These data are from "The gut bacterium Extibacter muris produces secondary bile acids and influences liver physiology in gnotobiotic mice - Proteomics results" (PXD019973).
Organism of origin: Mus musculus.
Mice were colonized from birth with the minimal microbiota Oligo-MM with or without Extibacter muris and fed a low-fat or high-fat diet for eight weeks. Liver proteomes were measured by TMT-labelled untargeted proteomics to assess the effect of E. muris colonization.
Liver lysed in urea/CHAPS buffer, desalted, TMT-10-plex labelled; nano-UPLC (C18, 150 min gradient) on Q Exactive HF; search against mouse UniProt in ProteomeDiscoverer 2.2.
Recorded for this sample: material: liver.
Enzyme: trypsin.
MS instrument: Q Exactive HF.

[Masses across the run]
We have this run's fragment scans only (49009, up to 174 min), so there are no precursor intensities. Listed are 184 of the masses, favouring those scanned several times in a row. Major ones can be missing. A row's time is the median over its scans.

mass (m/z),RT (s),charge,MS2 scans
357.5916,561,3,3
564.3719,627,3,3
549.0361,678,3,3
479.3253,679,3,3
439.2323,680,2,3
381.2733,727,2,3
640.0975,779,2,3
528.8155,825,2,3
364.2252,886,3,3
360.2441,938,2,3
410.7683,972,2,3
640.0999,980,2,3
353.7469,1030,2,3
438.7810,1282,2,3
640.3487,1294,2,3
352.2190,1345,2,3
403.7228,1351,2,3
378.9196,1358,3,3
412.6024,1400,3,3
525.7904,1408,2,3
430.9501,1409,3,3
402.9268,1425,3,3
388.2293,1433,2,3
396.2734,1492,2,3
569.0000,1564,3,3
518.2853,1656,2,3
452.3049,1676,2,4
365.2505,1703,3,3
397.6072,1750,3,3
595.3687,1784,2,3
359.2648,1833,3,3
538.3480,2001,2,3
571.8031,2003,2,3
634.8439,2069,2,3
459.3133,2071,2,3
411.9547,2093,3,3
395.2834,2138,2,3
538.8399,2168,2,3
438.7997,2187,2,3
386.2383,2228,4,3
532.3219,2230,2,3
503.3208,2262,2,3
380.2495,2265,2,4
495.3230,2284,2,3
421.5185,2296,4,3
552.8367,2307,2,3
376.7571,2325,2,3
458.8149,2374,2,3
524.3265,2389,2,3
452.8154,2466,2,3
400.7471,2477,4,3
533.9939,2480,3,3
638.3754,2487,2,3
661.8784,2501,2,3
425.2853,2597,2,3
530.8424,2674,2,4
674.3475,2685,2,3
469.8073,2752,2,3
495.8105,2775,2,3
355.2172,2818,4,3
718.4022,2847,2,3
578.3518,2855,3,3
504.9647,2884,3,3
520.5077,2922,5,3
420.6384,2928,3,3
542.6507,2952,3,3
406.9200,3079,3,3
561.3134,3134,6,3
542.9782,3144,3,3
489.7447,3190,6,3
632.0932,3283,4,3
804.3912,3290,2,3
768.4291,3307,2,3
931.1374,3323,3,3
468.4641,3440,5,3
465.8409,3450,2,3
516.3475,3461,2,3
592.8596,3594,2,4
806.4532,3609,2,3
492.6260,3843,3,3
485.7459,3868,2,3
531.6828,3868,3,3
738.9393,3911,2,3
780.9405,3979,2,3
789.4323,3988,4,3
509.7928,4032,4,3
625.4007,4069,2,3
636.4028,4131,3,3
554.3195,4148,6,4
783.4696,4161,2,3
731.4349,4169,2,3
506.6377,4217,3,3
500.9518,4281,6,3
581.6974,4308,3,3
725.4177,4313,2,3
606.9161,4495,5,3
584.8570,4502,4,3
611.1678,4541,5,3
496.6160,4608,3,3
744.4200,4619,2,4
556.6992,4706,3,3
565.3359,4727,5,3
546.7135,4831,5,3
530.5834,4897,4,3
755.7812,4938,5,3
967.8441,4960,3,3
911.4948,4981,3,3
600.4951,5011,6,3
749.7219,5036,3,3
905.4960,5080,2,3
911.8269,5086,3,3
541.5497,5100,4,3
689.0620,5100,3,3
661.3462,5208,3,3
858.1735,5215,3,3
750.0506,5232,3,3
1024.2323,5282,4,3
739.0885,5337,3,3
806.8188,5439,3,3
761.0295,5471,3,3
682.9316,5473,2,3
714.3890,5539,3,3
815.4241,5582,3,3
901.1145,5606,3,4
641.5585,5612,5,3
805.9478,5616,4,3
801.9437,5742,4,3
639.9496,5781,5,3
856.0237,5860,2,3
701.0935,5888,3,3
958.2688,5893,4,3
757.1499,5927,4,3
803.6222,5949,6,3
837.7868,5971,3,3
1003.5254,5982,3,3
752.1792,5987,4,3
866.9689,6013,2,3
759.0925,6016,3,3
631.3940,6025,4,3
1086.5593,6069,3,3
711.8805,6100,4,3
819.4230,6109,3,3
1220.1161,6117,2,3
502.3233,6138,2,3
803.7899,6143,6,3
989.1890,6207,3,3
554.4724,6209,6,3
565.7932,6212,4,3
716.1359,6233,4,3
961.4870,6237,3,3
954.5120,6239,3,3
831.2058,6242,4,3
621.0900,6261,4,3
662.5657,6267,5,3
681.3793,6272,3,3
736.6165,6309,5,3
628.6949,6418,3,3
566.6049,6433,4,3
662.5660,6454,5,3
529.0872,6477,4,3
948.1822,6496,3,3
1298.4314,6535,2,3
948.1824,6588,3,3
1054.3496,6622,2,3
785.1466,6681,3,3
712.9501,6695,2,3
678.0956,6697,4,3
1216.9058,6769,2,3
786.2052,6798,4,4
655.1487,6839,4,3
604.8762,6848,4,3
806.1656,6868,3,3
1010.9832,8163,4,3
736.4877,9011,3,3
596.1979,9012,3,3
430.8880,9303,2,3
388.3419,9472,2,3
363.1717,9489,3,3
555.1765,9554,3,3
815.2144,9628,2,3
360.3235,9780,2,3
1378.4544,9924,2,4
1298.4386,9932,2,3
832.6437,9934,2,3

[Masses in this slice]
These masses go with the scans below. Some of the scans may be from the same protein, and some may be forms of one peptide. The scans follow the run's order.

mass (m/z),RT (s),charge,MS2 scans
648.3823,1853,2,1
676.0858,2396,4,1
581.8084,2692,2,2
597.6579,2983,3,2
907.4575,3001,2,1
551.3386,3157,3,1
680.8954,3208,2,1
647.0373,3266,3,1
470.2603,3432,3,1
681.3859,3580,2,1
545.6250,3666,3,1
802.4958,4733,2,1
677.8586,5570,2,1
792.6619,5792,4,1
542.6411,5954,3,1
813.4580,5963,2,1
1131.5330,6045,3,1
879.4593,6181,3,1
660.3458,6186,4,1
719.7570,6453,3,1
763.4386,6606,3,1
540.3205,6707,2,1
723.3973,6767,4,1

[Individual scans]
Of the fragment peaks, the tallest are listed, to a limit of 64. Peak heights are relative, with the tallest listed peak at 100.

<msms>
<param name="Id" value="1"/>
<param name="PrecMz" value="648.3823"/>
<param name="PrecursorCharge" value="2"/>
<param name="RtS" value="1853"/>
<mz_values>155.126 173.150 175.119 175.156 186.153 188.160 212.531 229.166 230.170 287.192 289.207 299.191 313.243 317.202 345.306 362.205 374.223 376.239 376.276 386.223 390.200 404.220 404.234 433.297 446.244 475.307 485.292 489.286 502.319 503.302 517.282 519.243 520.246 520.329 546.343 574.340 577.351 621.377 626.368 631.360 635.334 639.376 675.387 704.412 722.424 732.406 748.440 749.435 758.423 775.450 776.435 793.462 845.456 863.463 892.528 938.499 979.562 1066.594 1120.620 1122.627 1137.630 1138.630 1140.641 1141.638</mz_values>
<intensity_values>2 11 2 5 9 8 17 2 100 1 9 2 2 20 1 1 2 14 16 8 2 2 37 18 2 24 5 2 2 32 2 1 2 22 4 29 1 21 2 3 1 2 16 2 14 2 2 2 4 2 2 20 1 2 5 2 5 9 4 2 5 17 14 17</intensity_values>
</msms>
Assignment: (tmt)-SSVATTSGK(tmt) [99%]
From: Ubiquitin-associated protein 2-like (Ubap2l, Q80X50)
Interpreted peaks: 376.276 = y1, 433.297 = y2, 520.329 = y3, 621.377 = y4, 722.424 = y5, 793.462 = y6, 892.528 = y7, 979.562 = y8, 317.202 = b1, 404.234 = b2, 503.302 = b3, 574.340 = b4, 675.387 = b5, 776.435 = b6, 863.463 = b7, 502.319 = y3-H2O, 704.412 = y5-H2O, 775.450 = y6-H2O, 386.223 = b2-H2O, 485.292 = b3-H2O, 758.423 = b6-H2O, 845.456 = b7-H2O, 289.207 = a1, 376.239 = a2, 475.307 = a3, 546.343 = a4, 748.440 = a6, 639.376 = prec-H2O^2+, 230.170 = whole tag

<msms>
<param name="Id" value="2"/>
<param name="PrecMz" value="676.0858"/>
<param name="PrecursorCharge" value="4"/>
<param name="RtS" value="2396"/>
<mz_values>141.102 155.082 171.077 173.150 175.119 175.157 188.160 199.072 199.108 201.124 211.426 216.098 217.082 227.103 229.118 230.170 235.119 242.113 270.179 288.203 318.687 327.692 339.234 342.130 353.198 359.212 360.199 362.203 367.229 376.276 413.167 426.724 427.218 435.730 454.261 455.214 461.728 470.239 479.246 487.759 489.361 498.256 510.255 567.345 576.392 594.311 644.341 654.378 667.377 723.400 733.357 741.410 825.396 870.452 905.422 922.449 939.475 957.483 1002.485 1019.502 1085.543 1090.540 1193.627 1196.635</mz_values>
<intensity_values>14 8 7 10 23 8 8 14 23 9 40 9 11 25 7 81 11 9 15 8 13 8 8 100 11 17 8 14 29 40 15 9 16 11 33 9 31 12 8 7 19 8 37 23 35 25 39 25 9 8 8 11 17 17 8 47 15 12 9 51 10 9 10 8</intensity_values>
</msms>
Assignment: (tmt)-HSLSSESQAPEDIAPPGSSPHANR via the M+1 peak [99%]
From: Epidermal growth factor receptor kinase substrate 8-like protein 2 (Eps8l2, Q99K30)
Interpreted peaks: 175.119 = y1, 360.199 = y3, 594.311 = y5, 825.396 = y8, 922.449 = y9, 461.728 = y9^2+, 1019.502 = y10, 510.255 = y10^2+, 1090.540 = y11, 367.229 = b1, 454.261 = b2, 567.345 = b3, 654.378 = b4, 327.692 = b4^2+, 741.410 = b5, 870.452 = b6, 435.730 = b6^2+, 957.483 = b7, 479.246 = b7^2+, 1085.543 = b8, 905.422 = y9-NH3, 1002.485 = y10-NH3, 318.687 = b4-H2O^2+, 723.400 = b5-H2O, 362.203 = b5-H2O^2+, 426.724 = b6-H2O^2+, 939.475 = b7-H2O, 470.239 = b7-H2O^2+, 339.234 = a1, 155.082 = internal-PG, 199.072 = internal-SE-H2O, 199.108 = internal-PE-CO, 201.124 = internal-SL, 216.098 = internal-SQ, 217.082 = internal-SE, 227.103 = internal-PE, 229.118 = internal-DI, 235.119 = internal-PH, 242.113 = internal-PGS, 342.130 = internal-PED, 413.167 = internal-APED, 455.214 = internal-PEDI, 230.170 = whole tag

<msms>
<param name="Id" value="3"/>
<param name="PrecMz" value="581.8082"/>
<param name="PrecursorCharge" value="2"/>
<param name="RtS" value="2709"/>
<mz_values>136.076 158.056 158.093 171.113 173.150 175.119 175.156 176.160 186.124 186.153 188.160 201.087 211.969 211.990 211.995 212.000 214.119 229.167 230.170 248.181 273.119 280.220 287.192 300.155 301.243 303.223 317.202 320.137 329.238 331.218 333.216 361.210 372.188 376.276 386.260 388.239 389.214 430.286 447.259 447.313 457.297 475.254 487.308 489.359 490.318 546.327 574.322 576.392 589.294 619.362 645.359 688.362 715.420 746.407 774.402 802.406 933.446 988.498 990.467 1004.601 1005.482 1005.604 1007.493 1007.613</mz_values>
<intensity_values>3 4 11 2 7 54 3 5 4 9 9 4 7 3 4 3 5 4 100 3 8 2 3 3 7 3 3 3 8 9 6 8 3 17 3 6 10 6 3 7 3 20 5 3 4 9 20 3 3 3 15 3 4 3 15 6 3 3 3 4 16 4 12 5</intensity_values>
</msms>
Assignment: (tmt)-MNVAEVDR [99%]
From: Small ribosomal subunit protein eS21 (Rps21, Q9CQR2)
Interpreted peaks: 175.119 = y1, 389.214 = y3, 589.294 = y5, 688.362 = y6, 802.406 = y7, 361.210 = b1, 475.254 = b2, 574.322 = b3, 645.359 = b4, 774.402 = b5, 988.498 = b7, 158.093 = y1-NH3, 273.119 = y2-NH3, 372.188 = y3-NH3, 333.216 = a1, 447.259 = a2, 546.327 = a3, 746.407 = a5, 300.155 = internal-VAE, 230.170 = whole tag

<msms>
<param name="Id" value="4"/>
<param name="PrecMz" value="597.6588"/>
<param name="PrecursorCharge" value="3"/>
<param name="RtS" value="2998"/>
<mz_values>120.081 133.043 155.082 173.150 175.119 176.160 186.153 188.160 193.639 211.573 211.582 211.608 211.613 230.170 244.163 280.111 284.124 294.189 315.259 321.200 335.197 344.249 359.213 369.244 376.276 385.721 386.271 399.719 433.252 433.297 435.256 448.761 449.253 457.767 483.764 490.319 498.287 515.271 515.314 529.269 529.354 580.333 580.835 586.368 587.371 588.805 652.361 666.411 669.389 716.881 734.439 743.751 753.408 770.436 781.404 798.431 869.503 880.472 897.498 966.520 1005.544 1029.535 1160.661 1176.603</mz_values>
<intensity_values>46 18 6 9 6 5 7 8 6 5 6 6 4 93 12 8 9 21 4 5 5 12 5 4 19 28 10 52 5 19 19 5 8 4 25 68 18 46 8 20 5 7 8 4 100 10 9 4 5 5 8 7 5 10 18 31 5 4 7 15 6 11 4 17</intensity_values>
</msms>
Assignment: (tmt)-REPGEVC(cam)FPGGK(tmt) [99%]
From: Peroxisomal coenzyme A diphosphatase NUDT7 (Nudt7, Q99P30)
Interpreted peaks: 376.276 = y1, 433.297 = y2, 490.319 = y3, 587.371 = y4, 294.189 = y4^2+, 734.439 = y5, 386.271 = b1, 193.639 = b1^2+, 515.314 = b2, 669.389 = b4, 335.197 = b4^2+, 798.431 = b5, 399.719 = b5^2+, 897.498 = b6, 449.253 = b6^2+, 529.269 = b7^2+, 359.213 = y5-NH3^2+, 498.287 = b2-NH3, 652.361 = b4-NH3, 781.404 = b5-NH3, 880.472 = b6-NH3, 770.436 = a5, 869.503 = a6, 155.082 = internal-PG, 284.124 = internal-EPG, 120.081 = immonium F, 133.043 = immonium C(cam), 230.170 = whole tag

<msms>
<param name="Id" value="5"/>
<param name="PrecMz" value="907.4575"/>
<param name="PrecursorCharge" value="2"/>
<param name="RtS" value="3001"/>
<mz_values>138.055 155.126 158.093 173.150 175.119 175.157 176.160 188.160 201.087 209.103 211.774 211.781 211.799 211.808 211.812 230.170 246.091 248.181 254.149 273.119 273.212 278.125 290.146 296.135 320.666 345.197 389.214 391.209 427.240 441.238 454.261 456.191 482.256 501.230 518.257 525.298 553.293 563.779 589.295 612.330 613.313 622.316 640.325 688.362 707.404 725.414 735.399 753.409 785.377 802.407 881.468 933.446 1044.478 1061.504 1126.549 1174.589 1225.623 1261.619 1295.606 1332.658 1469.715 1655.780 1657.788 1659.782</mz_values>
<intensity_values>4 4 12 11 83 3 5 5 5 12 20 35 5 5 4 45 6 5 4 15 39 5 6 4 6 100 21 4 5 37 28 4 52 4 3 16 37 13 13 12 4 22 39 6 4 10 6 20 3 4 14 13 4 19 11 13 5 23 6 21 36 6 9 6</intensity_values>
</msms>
Against scan 3, this peptide measures about 651.30 Da heavier. Recurring here: that scan's y1, y3, y5, y6 and y7. Moved by the same mass: that scan's b2 to 1126.549 (b8 here), b3 to 1225.623 (b9 here).
Assignment: (tmt)-DHASIQMNVAEVDR [99%]
From: Small ribosomal subunit protein eS21 (Rps21, Q9CQR2)
Interpreted peaks: 175.119 = y1, 290.146 = y2, 389.214 = y3, 518.257 = y4, 589.295 = y5, 688.362 = y6, 802.407 = y7, 933.446 = y8, 1061.504 = y9, 1174.589 = y10, 1261.619 = y11, 1332.658 = y12, 1469.715 = y13, 345.197 = b1, 482.256 = b2, 553.293 = b3, 640.325 = b4, 753.409 = b5, 881.468 = b6, 1126.549 = b8, 563.779 = b8^2+, 1225.623 = b9, 613.313 = b9^2+, 158.093 = y1-NH3, 273.119 = y2-NH3, 501.230 = y4-NH3, 785.377 = y7-NH3, 1044.478 = y9-NH3, 622.316 = b4-H2O, 735.399 = b5-H2O, 454.261 = a2, 525.298 = a3, 612.330 = a4, 725.414 = a5, 201.087 = internal-AE, 209.103 = internal-HA, 246.091 = internal-MN, 278.125 = internal-HAS-H2O, 296.135 = internal-HAS, 230.170 = whole tag

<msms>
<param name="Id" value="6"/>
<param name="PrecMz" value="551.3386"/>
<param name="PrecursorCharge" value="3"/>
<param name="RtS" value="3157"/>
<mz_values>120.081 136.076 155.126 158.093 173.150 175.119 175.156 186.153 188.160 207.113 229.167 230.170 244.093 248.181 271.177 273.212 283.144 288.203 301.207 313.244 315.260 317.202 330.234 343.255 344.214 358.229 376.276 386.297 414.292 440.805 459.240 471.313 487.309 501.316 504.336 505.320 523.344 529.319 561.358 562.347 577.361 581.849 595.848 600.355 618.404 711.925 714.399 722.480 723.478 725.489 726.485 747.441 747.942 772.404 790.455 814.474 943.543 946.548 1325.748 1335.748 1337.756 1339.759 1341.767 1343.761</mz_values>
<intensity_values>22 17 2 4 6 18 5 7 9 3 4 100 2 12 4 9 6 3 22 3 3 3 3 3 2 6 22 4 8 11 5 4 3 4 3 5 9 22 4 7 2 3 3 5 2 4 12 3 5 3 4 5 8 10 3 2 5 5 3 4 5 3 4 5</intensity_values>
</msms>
Assignment: (tmt)-AIDQDK(tmt)FK(tmt) [99%]
From: Glycine N-acyltransferase (Glyat, Q91XE0)
Interpreted peaks: 376.276 = y1, 523.344 = y2, 440.805 = y3^2+, 562.347 = y5^2+, 301.207 = b1, 414.292 = b2, 529.319 = b3, 772.404 = b5, 273.212 = a1, 386.297 = a2, 120.081 = immonium F, 230.170 = whole tag

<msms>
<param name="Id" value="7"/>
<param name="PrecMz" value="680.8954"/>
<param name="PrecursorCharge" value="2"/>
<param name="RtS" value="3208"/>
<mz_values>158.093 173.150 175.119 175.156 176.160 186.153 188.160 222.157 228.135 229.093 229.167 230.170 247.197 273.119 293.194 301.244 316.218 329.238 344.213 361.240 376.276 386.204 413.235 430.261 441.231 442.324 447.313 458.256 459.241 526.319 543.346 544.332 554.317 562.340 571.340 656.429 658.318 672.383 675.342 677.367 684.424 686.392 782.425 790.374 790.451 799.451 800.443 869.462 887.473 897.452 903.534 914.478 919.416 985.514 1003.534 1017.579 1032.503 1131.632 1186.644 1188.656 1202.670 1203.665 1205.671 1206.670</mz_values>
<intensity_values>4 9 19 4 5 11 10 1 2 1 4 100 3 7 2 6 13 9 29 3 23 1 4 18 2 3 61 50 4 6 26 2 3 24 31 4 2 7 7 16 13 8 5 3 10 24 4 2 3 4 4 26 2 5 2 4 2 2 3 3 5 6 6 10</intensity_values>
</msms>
Assignment: (tmt)-NNLIDDAK(tmt) [99%]
From: Peroxisomal coenzyme A diphosphatase NUDT7 (Nudt7, Q99P30)
Interpreted peaks: 376.276 = y1, 447.313 = y2, 562.340 = y3, 677.367 = y4, 790.451 = y5, 903.534 = y6, 1017.579 = y7, 344.213 = b1, 458.256 = b2, 571.340 = b3, 684.424 = b4, 799.451 = b5, 914.478 = b6, 985.514 = b7, 544.332 = y3-H2O, 441.231 = b2-NH3, 554.317 = b3-NH3, 782.425 = b5-NH3, 897.452 = b6-NH3, 316.218 = a1, 430.261 = a2, 543.346 = a3, 656.429 = a4, 672.383 = prec-NH3^2+, 228.135 = internal-NL, 230.170 = whole tag

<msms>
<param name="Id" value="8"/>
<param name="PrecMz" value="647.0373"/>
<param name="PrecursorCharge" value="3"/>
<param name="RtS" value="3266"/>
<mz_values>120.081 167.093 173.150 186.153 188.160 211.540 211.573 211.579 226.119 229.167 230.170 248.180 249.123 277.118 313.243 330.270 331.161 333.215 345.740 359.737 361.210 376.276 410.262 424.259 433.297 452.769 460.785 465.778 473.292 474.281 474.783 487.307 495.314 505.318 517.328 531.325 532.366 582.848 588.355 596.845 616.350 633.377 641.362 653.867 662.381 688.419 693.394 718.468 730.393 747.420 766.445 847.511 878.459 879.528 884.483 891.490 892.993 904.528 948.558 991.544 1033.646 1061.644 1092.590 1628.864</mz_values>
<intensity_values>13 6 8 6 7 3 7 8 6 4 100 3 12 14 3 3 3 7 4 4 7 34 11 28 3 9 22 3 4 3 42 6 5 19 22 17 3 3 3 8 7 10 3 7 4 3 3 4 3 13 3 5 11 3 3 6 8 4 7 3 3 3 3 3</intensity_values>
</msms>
Assignment: (tmt)-MK(tmt)ETIMNQEK(tmt) [99%]
From: Transcription factor BTF3 (Btf3, Q64152)
Interpreted peaks: 376.276 = y1, 505.318 = y2, 633.377 = y3, 747.420 = y4, 878.459 = y5, 991.544 = y6, 1092.590 = y7, 361.210 = b1, 718.468 = b2, 359.737 = b2^2+, 847.511 = b3, 424.259 = b3^2+, 948.558 = b4, 474.783 = b4^2+, 1061.644 = b5, 531.325 = b5^2+, 596.845 = b6^2+, 653.867 = b7^2+, 487.307 = y2-H2O, 616.350 = y3-NH3, 730.393 = y4-NH3, 465.778 = b4-H2O^2+, 333.215 = a1, 1033.646 = a5, 641.362 = prec-NH3^3+, 588.355 = internal-K(tmt)ET, 230.170 = whole tag

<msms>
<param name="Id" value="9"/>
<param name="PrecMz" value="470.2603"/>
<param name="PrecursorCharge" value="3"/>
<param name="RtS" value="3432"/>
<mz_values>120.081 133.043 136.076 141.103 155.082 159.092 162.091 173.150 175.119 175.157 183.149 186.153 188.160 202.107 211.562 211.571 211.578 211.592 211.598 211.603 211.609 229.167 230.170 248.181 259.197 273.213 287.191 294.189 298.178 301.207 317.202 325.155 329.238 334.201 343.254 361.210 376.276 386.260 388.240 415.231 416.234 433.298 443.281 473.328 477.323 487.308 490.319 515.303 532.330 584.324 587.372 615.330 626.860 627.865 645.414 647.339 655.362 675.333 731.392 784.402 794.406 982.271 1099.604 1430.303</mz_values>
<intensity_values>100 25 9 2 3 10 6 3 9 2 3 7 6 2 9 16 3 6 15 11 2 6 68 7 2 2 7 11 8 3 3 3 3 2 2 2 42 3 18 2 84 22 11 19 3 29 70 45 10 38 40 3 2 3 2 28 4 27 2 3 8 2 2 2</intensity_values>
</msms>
Against scan 4, the neutral mass is about 382.20 Da lighter. Shared peaks include scan 4's y1, y2, y3, y4 and y4^2+. Shifted by that mass: that scan's b4 to 287.191 (b1 here), b5 to 416.234 (b2 here), b6 to 515.303 (b3 here).
Assignment: (tmt)-GEVC(cam)FPGGK(tmt) [99%]
From: Peroxisomal coenzyme A diphosphatase NUDT7 (Nudt7, Q99P30)
Interpreted peaks: 376.276 = y1, 433.298 = y2, 490.319 = y3, 587.372 = y4, 294.189 = y4^2+, 287.191 = b1, 416.234 = b2, 515.303 = b3, 675.333 = b4, 259.197 = a1, 388.240 = a2, 487.308 = a3, 647.339 = a4, 155.082 = internal-PG, 120.081 = immonium F, 133.043 = immonium C(cam), 230.170 = whole tag

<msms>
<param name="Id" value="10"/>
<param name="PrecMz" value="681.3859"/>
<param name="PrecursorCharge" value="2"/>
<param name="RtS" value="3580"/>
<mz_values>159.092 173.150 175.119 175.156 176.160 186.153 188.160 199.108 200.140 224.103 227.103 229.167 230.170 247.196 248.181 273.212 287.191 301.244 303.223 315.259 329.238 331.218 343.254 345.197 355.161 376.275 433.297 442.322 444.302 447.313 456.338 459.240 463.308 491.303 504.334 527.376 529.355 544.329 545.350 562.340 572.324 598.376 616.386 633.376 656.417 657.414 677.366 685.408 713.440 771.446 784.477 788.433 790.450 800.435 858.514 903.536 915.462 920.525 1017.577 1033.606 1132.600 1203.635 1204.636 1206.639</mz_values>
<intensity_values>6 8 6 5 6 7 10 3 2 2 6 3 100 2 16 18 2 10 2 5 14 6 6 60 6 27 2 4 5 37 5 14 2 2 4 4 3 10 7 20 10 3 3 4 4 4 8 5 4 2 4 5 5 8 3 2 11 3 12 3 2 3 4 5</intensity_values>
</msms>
Compared with scan 7, this peptide measures about 0.98 Da heavier. Recurring here: that scan's y1, y2, y3, y4, y5, y6 and y7. Moved by the same mass: scan 7's b1 to 345.197, b2 to 459.240, b3 to 572.324, b4 to 685.408, b5 to 800.435.
Assignment: (tmt)-N(deam)NLIDDAK(tmt) [99%]
From: Peroxisomal coenzyme A diphosphatase NUDT7 (Nudt7, Q99P30)
Interpreted peaks: 376.275 = y1, 447.313 = y2, 562.340 = y3, 677.366 = y4, 790.450 = y5, 903.536 = y6, 1017.577 = y7, 345.197 = b1, 459.240 = b2, 572.324 = b3, 685.408 = b4, 800.435 = b5, 915.462 = b6, 544.329 = a3, 657.414 = a4, 230.170 = whole tag

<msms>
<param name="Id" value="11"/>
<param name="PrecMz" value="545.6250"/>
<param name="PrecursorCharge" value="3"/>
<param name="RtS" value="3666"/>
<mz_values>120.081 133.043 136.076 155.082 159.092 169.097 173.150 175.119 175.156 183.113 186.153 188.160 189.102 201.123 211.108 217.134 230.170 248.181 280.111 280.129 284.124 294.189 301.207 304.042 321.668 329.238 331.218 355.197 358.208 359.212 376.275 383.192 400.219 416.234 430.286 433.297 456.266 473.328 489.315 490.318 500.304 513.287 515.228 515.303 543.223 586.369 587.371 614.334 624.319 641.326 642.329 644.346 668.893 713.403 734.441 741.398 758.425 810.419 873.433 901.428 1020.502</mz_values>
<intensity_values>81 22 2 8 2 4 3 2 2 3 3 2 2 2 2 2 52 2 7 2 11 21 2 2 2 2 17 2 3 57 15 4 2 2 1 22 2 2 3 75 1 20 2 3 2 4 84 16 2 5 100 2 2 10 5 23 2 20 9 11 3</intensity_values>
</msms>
Against scan 4, this peptide measures about 156.10 Da lighter. Recurring here: that scan's y1, y2, y3, y4, y4^2+ and y5. Shifted by that mass: that scan's b2 to 359.212 (b1 here), b4 to 513.287 (b3 here), b5 to 642.329 (b4 here), b6 to 741.398 (b5 here).
Assignment: (tmt)-EPGEVC(cam)FPGGK(tmt) [99%]
From: Peroxisomal coenzyme A diphosphatase NUDT7 (Nudt7, Q99P30)
Interpreted peaks: 376.275 = y1, 433.297 = y2, 490.318 = y3, 587.371 = y4, 294.189 = y4^2+, 734.441 = y5, 359.212 = b1, 456.266 = b2, 513.287 = b3, 642.329 = b4, 741.398 = b5, 901.428 = b6, 624.319 = b4-H2O, 331.218 = a1, 614.334 = a4, 713.403 = a5, 873.433 = a6, 155.082 = internal-PG, 284.124 = internal-PGE, 383.192 = internal-PGEV, 543.223 = internal-PGEVC(cam), 120.081 = immonium F, 133.043 = immonium C(cam), 230.170 = whole tag

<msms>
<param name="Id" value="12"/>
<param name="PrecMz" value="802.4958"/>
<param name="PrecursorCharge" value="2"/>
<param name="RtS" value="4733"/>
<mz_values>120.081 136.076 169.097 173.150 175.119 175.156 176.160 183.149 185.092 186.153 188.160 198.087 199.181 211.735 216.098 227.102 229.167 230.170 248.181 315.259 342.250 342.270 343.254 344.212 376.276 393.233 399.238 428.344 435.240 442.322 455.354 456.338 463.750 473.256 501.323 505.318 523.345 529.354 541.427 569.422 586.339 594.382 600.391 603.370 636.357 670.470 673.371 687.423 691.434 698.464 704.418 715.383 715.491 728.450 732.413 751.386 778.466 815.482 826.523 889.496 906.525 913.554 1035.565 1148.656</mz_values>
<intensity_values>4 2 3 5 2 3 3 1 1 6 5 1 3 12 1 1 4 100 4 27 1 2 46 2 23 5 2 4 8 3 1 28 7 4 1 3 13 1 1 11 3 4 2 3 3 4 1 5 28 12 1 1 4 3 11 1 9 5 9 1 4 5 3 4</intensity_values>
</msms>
Assignment: (tmt)-IILEQSPAFK(tmt) [99%]
From: Peroxisomal coenzyme A diphosphatase NUDT7 (Nudt7, Q99P30)
Interpreted peaks: 376.276 = y1, 523.345 = y2, 594.382 = y3, 691.434 = y4, 778.466 = y5, 906.525 = y6, 1035.565 = y7, 1148.656 = y8, 343.254 = b1, 456.338 = b2, 569.422 = b3, 698.464 = b4, 826.523 = b5, 913.554 = b6, 889.496 = y6-NH3, 315.259 = a1, 428.344 = a2, 541.427 = a3, 670.470 = a4, 169.097 = internal-PA, 185.092 = internal-SP, 198.087 = internal-QS-H2O, 216.098 = internal-QS, 120.081 = immonium F, 230.170 = whole tag

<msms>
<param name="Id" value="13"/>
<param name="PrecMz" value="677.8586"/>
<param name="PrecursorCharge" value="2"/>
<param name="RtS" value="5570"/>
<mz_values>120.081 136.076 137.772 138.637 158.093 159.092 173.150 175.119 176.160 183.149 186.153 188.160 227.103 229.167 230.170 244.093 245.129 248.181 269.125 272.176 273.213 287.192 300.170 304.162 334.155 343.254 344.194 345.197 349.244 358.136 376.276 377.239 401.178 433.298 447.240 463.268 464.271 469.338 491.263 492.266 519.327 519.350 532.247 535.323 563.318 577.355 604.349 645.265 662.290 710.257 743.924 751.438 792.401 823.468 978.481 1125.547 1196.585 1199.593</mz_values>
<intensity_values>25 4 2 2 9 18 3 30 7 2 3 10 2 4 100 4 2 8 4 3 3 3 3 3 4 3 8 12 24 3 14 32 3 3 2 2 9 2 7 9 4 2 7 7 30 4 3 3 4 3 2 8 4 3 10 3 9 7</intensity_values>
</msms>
Assignment: (tmt)-FWLFGGNER [98%]
From: Glycine N-acyltransferase (Glyat, Q91XE0)
Interpreted peaks: 175.119 = y1, 304.162 = y2, 532.247 = y5, 792.401 = y7, 978.481 = y8, 377.239 = b1, 563.318 = b2, 823.468 = b4, 158.093 = y1-NH3, 401.178 = y3-NH3, 662.290 = y6-NH3, 349.244 = a1, 535.323 = a2, 244.093 = internal-NE, 272.176 = internal-WL-CO, 300.170 = internal-WL, 358.136 = internal-GGNE, 447.240 = internal-WLF, 120.081 = immonium F, 159.092 = immonium W, 230.170 = whole tag

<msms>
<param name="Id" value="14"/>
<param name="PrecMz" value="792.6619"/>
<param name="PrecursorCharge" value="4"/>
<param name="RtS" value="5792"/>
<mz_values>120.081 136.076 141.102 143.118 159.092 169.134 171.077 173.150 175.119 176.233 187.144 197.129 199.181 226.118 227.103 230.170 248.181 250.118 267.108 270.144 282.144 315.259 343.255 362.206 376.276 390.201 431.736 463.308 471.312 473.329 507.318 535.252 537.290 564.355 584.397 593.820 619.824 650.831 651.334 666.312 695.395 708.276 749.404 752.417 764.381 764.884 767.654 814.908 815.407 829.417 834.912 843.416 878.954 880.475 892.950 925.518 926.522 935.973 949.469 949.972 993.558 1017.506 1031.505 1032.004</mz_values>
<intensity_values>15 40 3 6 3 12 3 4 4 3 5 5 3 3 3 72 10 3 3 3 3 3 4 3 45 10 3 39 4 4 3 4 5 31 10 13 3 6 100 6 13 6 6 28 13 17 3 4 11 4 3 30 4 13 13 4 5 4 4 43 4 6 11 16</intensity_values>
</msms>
Assignment: (tmt)-C(cam)FEYK(tmt)DPETGVNYLIQGMTSK(tmt) [99%]
From: Peroxisomal coenzyme A diphosphatase NUDT7 (Nudt7, Q99P30)
Interpreted peaks: 376.276 = y1, 463.308 = y2, 564.355 = y3, 695.395 = y4, 752.417 = y5, 880.475 = y6, 993.558 = y7, 390.201 = b1, 666.312 = b3, 593.820 = b5^2+, 651.334 = b6^2+, 764.381 = b8^2+, 814.908 = b9^2+, 843.416 = b10^2+, 892.950 = b11^2+, 949.972 = b12^2+, 1031.505 = b13^2+, 431.736 = y6-H2O^2+, 362.206 = a1, 227.103 = internal-PE, 120.081 = immonium F, 136.076 = immonium Y, 230.170 = whole tag, 764.884 = b8^2+ M+1, 1032.004 = b13^2+ M+1

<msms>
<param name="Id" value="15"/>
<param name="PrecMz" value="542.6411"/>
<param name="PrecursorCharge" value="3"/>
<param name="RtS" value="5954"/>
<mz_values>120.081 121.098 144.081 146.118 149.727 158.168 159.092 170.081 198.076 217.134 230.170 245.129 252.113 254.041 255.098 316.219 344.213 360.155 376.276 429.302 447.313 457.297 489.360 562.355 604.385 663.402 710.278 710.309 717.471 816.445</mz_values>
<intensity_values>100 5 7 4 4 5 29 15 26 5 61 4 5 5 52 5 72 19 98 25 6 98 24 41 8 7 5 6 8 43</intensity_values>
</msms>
Assignment: (tmt)-NLPFDFTWK(tmt) [99%]
From: Heterogeneous nuclear ribonucleoprotein M (Hnrnpm, Q9D0E1)
Interpreted peaks: 376.276 = y1, 562.355 = y2, 663.402 = y3, 344.213 = b1, 457.297 = b2, 816.445 = b5, 316.219 = a1, 429.302 = a2, 217.134 = internal-PF-CO, 245.129 = internal-PF, 360.155 = internal-PFD, 120.081 = immonium F, 159.092 = immonium W, 230.170 = whole tag

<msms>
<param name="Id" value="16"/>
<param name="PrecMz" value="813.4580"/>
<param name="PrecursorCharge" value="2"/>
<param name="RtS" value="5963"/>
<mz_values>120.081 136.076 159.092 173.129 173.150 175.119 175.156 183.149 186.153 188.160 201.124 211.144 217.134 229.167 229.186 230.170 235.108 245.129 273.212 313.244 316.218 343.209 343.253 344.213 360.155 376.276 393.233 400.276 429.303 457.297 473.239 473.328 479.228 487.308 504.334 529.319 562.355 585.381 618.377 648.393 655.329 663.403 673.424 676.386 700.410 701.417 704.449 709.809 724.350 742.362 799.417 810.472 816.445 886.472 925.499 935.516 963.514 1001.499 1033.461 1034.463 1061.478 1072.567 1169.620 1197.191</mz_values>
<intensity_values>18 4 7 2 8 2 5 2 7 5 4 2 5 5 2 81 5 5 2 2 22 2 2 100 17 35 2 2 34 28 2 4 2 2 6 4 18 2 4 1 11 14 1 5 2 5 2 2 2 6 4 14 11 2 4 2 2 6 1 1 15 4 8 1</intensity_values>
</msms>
Same neutral mass as scan 15, at another charge and at about the same time. The peaks in common include scan 15's b1, b2, b5, y1, y2 and y3.
Assignment: (tmt)-NLPFDFTWK(tmt) [99%]
From: Heterogeneous nuclear ribonucleoprotein M (Hnrnpm, Q9D0E1)
Interpreted peaks: 376.276 = y1, 562.355 = y2, 663.403 = y3, 810.472 = y4, 925.499 = y5, 1072.567 = y6, 1169.620 = y7, 344.213 = b1, 457.297 = b2, 701.417 = b4, 816.445 = b5, 963.514 = b6, 799.417 = b5-NH3, 316.218 = a1, 429.303 = a2, 673.424 = a4, 935.516 = a6, 183.149 = internal-LP-CO, 211.144 = internal-LP, 217.134 = internal-PF-CO, 245.129 = internal-PF, 360.155 = internal-PFD, 473.239 = internal-LPFD, 120.081 = immonium F, 159.092 = immonium W, 230.170 = whole tag
Apparently also in the isolation window: (tmt)-YFDSFGDLSSASAIMGNAK(tmt) (3+), giving 618.377 = y4, 655.329 = b3, 742.362 = b4, 1061.478 = b7

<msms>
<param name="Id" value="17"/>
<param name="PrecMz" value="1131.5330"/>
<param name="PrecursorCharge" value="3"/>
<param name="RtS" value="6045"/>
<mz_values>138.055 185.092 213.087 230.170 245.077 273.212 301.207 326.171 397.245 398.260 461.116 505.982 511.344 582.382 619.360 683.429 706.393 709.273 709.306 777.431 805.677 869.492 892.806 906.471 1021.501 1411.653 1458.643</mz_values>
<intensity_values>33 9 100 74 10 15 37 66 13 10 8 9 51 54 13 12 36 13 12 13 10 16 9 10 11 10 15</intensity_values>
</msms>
Assignment: (tmt)-APLATGEDDDDEVPDLVENFDEASK(tmt)NE [99%]
From: Transcription factor BTF3 (Btf3, Q64152)
Interpreted peaks: 619.360 = y3, 706.393 = y4, 777.431 = y5, 906.471 = y6, 1021.501 = y7, 1411.653 = y10, 301.207 = b1, 398.260 = b2, 511.344 = b3, 582.382 = b4, 683.429 = b5, 869.492 = b7, 1458.643 = b12, 245.077 = y2-NH3, 273.212 = a1, 185.092 = internal-PD-CO, 213.087 = internal-PD, 326.171 = internal-EVP, 461.116 = internal-DDDD, 230.170 = whole tag

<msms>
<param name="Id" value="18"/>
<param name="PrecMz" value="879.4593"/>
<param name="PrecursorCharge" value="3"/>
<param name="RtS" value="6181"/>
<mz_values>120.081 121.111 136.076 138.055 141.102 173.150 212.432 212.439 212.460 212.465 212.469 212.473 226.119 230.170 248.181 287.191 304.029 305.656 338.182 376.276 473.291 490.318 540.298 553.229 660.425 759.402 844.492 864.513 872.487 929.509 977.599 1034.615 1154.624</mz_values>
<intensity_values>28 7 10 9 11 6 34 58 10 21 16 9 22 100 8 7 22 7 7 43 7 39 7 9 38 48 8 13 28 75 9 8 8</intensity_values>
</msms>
Assignment: (tmt)-GIGMGNLGPAGMGMEGIGFGINK(tmt) [90%]
From: Heterogeneous nuclear ribonucleoprotein M (Hnrnpm, Q9D0E1)
Interpreted peaks: 376.276 = y1, 490.318 = y2, 660.425 = y4, 864.513 = y6, 977.599 = y7, 1034.615 = y8, 287.191 = b1, 759.402 = b6, 872.487 = b7, 929.509 = b8, 1154.624 = b11, 473.291 = y2-NH3, 844.492 = a7, 226.119 = internal-GPA, 120.081 = immonium F, 230.170 = whole tag

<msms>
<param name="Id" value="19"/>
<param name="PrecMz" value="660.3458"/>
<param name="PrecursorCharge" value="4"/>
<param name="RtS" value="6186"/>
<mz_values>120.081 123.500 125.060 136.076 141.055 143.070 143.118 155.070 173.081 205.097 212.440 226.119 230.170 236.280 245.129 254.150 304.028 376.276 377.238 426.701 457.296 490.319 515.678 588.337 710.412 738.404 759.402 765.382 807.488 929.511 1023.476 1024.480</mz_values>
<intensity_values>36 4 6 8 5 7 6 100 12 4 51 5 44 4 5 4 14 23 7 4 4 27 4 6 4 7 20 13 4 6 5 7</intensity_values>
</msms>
Assignment: (tmt)-GIGMGNLGPAGMGMEGIGFGINK(tmt) via the M+2 peak [85%]
From: Heterogeneous nuclear ribonucleoprotein M (Hnrnpm, Q9D0E1)
Interpreted peaks: 376.276 = y1, 490.319 = y2, 807.488 = y5, 457.296 = b3, 588.337 = b4, 759.402 = b6, 929.511 = b8, 226.119 = internal-GPA, 120.081 = immonium F, 230.170 = whole tag

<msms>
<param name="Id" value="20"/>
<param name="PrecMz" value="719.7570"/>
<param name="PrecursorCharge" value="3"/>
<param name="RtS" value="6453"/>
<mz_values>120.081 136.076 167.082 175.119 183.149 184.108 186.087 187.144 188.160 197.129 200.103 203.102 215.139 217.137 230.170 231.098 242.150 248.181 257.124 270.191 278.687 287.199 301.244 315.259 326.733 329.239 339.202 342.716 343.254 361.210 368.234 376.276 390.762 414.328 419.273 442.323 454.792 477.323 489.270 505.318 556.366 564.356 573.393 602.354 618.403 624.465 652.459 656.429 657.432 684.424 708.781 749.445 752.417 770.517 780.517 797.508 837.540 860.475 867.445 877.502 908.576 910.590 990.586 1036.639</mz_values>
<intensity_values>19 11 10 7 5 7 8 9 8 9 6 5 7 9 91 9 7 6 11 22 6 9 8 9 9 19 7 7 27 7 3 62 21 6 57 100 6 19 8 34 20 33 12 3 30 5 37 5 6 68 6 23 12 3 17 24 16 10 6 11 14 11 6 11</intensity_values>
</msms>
Assignment: (tmt)-IVPLQGAQMLQMLEK(tmt) [99%]
From: Glycine N-acyltransferase (Glyat, Q91XE0)
Interpreted peaks: 376.276 = y1, 505.318 = y2, 618.403 = y3, 749.445 = y4, 877.502 = y5, 990.586 = y6, 343.254 = b1, 442.323 = b2, 652.459 = b4, 780.517 = b5, 837.540 = b6, 908.576 = b7, 1036.639 = b8, 860.475 = y5-NH3, 315.259 = a1, 414.328 = a2, 624.465 = a4, 257.124 = internal-QGA, 339.202 = internal-PLQ, 230.170 = whole tag

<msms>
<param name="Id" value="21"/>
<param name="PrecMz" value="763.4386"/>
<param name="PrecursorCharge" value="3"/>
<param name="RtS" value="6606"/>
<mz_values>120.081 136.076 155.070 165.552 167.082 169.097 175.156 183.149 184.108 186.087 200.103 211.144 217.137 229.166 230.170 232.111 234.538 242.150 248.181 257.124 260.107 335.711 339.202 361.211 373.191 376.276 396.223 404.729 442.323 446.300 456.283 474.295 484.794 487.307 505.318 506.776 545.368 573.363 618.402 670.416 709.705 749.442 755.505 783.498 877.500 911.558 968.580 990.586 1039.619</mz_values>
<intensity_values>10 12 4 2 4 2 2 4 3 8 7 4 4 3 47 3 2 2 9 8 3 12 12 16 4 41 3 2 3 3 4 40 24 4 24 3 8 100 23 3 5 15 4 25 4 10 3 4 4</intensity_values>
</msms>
Relative to scan 20, this peptide measures about 131.04 Da heavier. The peaks in common include scan 20's y1, y2, y3, y4, y5 and y6. Moved by the same mass: scan 20's b1 to 474.295 (b2 here), b2 to 573.363 (b3 here), b4 to 783.498 (b5 here), b5 to 911.558 (b6 here), b6 to 968.580 (b7 here).
Assignment: (tmt)-MIVPLQGAQMLQMLEK(tmt) [99%]
From: Glycine N-acyltransferase (Glyat, Q91XE0)
Interpreted peaks: 376.276 = y1, 505.318 = y2, 618.402 = y3, 749.442 = y4, 877.500 = y5, 990.586 = y6, 361.211 = b1, 474.295 = b2, 573.363 = b3, 670.416 = b4, 783.498 = b5, 911.558 = b6, 968.580 = b7, 1039.619 = b8, 487.307 = y2-H2O, 456.283 = b2-H2O, 446.300 = a2, 545.368 = a3, 755.505 = a5, 183.149 = internal-PL-CO, 186.087 = internal-QG, 200.103 = internal-AQ, 211.144 = internal-PL, 232.111 = internal-QM-CO, 242.150 = internal-LQ, 257.124 = internal-QGA, 260.107 = internal-QM, 339.202 = internal-PLQ, 373.191 = internal-QML, 396.223 = internal-PLQG, 230.170 = whole tag

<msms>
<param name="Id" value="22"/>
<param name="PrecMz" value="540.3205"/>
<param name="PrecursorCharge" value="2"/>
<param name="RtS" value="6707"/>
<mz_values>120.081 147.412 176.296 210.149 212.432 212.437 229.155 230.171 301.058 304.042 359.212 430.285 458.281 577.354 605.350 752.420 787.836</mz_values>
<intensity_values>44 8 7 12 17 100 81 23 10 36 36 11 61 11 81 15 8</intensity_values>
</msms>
Assignment: (tmt)-EVFFVPL [98%]
From: Peroxisomal coenzyme A diphosphatase NUDT7 (Nudt7, Q99P30)
Interpreted peaks: 229.155 = y2, 359.212 = b1, 458.281 = b2, 605.350 = b3, 752.420 = b4, 430.285 = a2, 577.354 = a3, 120.081 = immonium F, 230.171 = whole tag

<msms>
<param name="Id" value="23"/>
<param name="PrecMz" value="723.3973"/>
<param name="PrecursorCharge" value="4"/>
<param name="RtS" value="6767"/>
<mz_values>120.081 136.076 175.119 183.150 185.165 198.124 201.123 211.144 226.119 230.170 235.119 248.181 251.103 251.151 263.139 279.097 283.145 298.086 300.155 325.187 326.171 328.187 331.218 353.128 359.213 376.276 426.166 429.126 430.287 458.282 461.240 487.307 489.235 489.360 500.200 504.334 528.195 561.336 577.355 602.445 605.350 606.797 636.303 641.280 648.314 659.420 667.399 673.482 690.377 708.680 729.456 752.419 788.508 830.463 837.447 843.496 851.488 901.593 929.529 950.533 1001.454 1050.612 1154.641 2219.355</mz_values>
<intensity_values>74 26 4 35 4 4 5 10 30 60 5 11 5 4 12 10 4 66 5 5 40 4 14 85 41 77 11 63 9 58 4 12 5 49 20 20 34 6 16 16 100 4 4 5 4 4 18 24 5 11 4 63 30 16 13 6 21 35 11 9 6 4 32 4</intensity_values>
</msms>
Relative to scan 22, the neutral mass is about 1810.93 Da heavier. The peaks in common include that scan's b1, b2, b3 and b4.
Assignment: (tmt)-EVFFVPLDYFLHPQVYYQK(tmt) [99%]
From: Peroxisomal coenzyme A diphosphatase NUDT7 (Nudt7, Q99P30)
Interpreted peaks: 376.276 = y1, 504.334 = y2, 667.399 = y3, 830.463 = y4, 929.529 = y5, 1154.641 = y7, 359.213 = b1, 458.282 = b2, 605.350 = b3, 752.419 = b4, 851.488 = b5, 487.307 = y2-NH3, 331.218 = a1, 430.287 = a2, 577.355 = a3, 183.150 = internal-PL-CO, 198.124 = internal-PQ-CO, 211.144 = internal-PL, 226.119 = internal-PQ, 235.119 = internal-HP, 251.103 = internal-DY-CO, 251.151 = internal-LH, 263.139 = internal-VY, 279.097 = internal-DY, 325.187 = internal-PQV, 326.171 = internal-PLD, 426.166 = internal-DYF, 489.235 = internal-PLDY, 636.303 = internal-PLDYF, 120.081 = immonium F, 136.076 = immonium Y, 230.170 = whole tag

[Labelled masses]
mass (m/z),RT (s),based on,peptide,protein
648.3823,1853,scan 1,(tmt)-SSVATTSGK(tmt),Ubap2l
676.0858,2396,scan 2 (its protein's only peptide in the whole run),(tmt)-HSLSSESQAPEDIAPPGSSPHANR via the M+1 peak,Eps8l2 (rests on one peptide)
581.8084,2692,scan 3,(tmt)-MNVAEVDR,Rps21
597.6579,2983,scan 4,(tmt)-REPGEVC(cam)FPGGK(tmt),Nudt7
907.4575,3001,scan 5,(tmt)-DHASIQMNVAEVDR,Rps21
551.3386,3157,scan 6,(tmt)-AIDQDK(tmt)FK(tmt),Glyat
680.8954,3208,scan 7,(tmt)-NNLIDDAK(tmt),Nudt7
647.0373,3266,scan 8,(tmt)-MK(tmt)ETIMNQEK(tmt),Btf3
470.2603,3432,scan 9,(tmt)-GEVC(cam)FPGGK(tmt),Nudt7
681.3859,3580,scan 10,(tmt)-N(deam)NLIDDAK(tmt),Nudt7
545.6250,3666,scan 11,(tmt)-EPGEVC(cam)FPGGK(tmt),Nudt7
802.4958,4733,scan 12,(tmt)-IILEQSPAFK(tmt),Nudt7
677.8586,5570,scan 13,(tmt)-FWLFGGNER,Glyat
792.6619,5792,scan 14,(tmt)-C(cam)FEYK(tmt)DPETGVNYLIQGMTSK(tmt),Nudt7
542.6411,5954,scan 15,(tmt)-NLPFDFTWK(tmt),Hnrnpm
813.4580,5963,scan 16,(tmt)-NLPFDFTWK(tmt),Hnrnpm
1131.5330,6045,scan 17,(tmt)-APLATGEDDDDEVPDLVENFDEASK(tmt)NE,Btf3
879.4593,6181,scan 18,(tmt)-GIGMGNLGPAGMGMEGIGFGINK(tmt),Hnrnpm
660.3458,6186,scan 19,(tmt)-GIGMGNLGPAGMGMEGIGFGINK(tmt) via the M+2 peak,Hnrnpm
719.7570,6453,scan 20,(tmt)-IVPLQGAQMLQMLEK(tmt),Glyat
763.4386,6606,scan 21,(tmt)-MIVPLQGAQMLQMLEK(tmt),Glyat
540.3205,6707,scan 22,(tmt)-EVFFVPL,Nudt7
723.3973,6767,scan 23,(tmt)-EVFFVPLDYFLHPQVYYQK(tmt),Nudt7

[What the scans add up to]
- Scans 3 and 5: 2 peptides of Small ribosomal subunit protein eS21 (Rps21, Q9CQR2). These scans cover residues 28-41 of its 83 residues.
- Scans 4, 7, 9, 10, 11, 12, 14, 22 and 23: 8 peptides of Peroxisomal coenzyme A diphosphatase NUDT7 (Nudt7, Q99P30). These scans cover residues 13-20, 66-77, 143-161, 174-194 and 202-211 of its 236 residues.
- Scans 6, 13, 20 and 21: 4 peptides of Glycine N-acyltransferase (Glyat, Q91XE0). These scans cover residues 1-16, 162-169 and 184-192 of its 296 residues.
- Scans 8 and 17: 2 peptides of Transcription factor BTF3 (Btf3, Q64152). These scans cover residues 43-52 and 176-202 of its 204 residues.
- Scans 15, 16, 18 and 19: 2 peptides of Heterogeneous nuclear ribonucleoprotein M (Hnrnpm, Q9D0E1). These scans cover residues 322-344 and 658-666 of its 729 residues.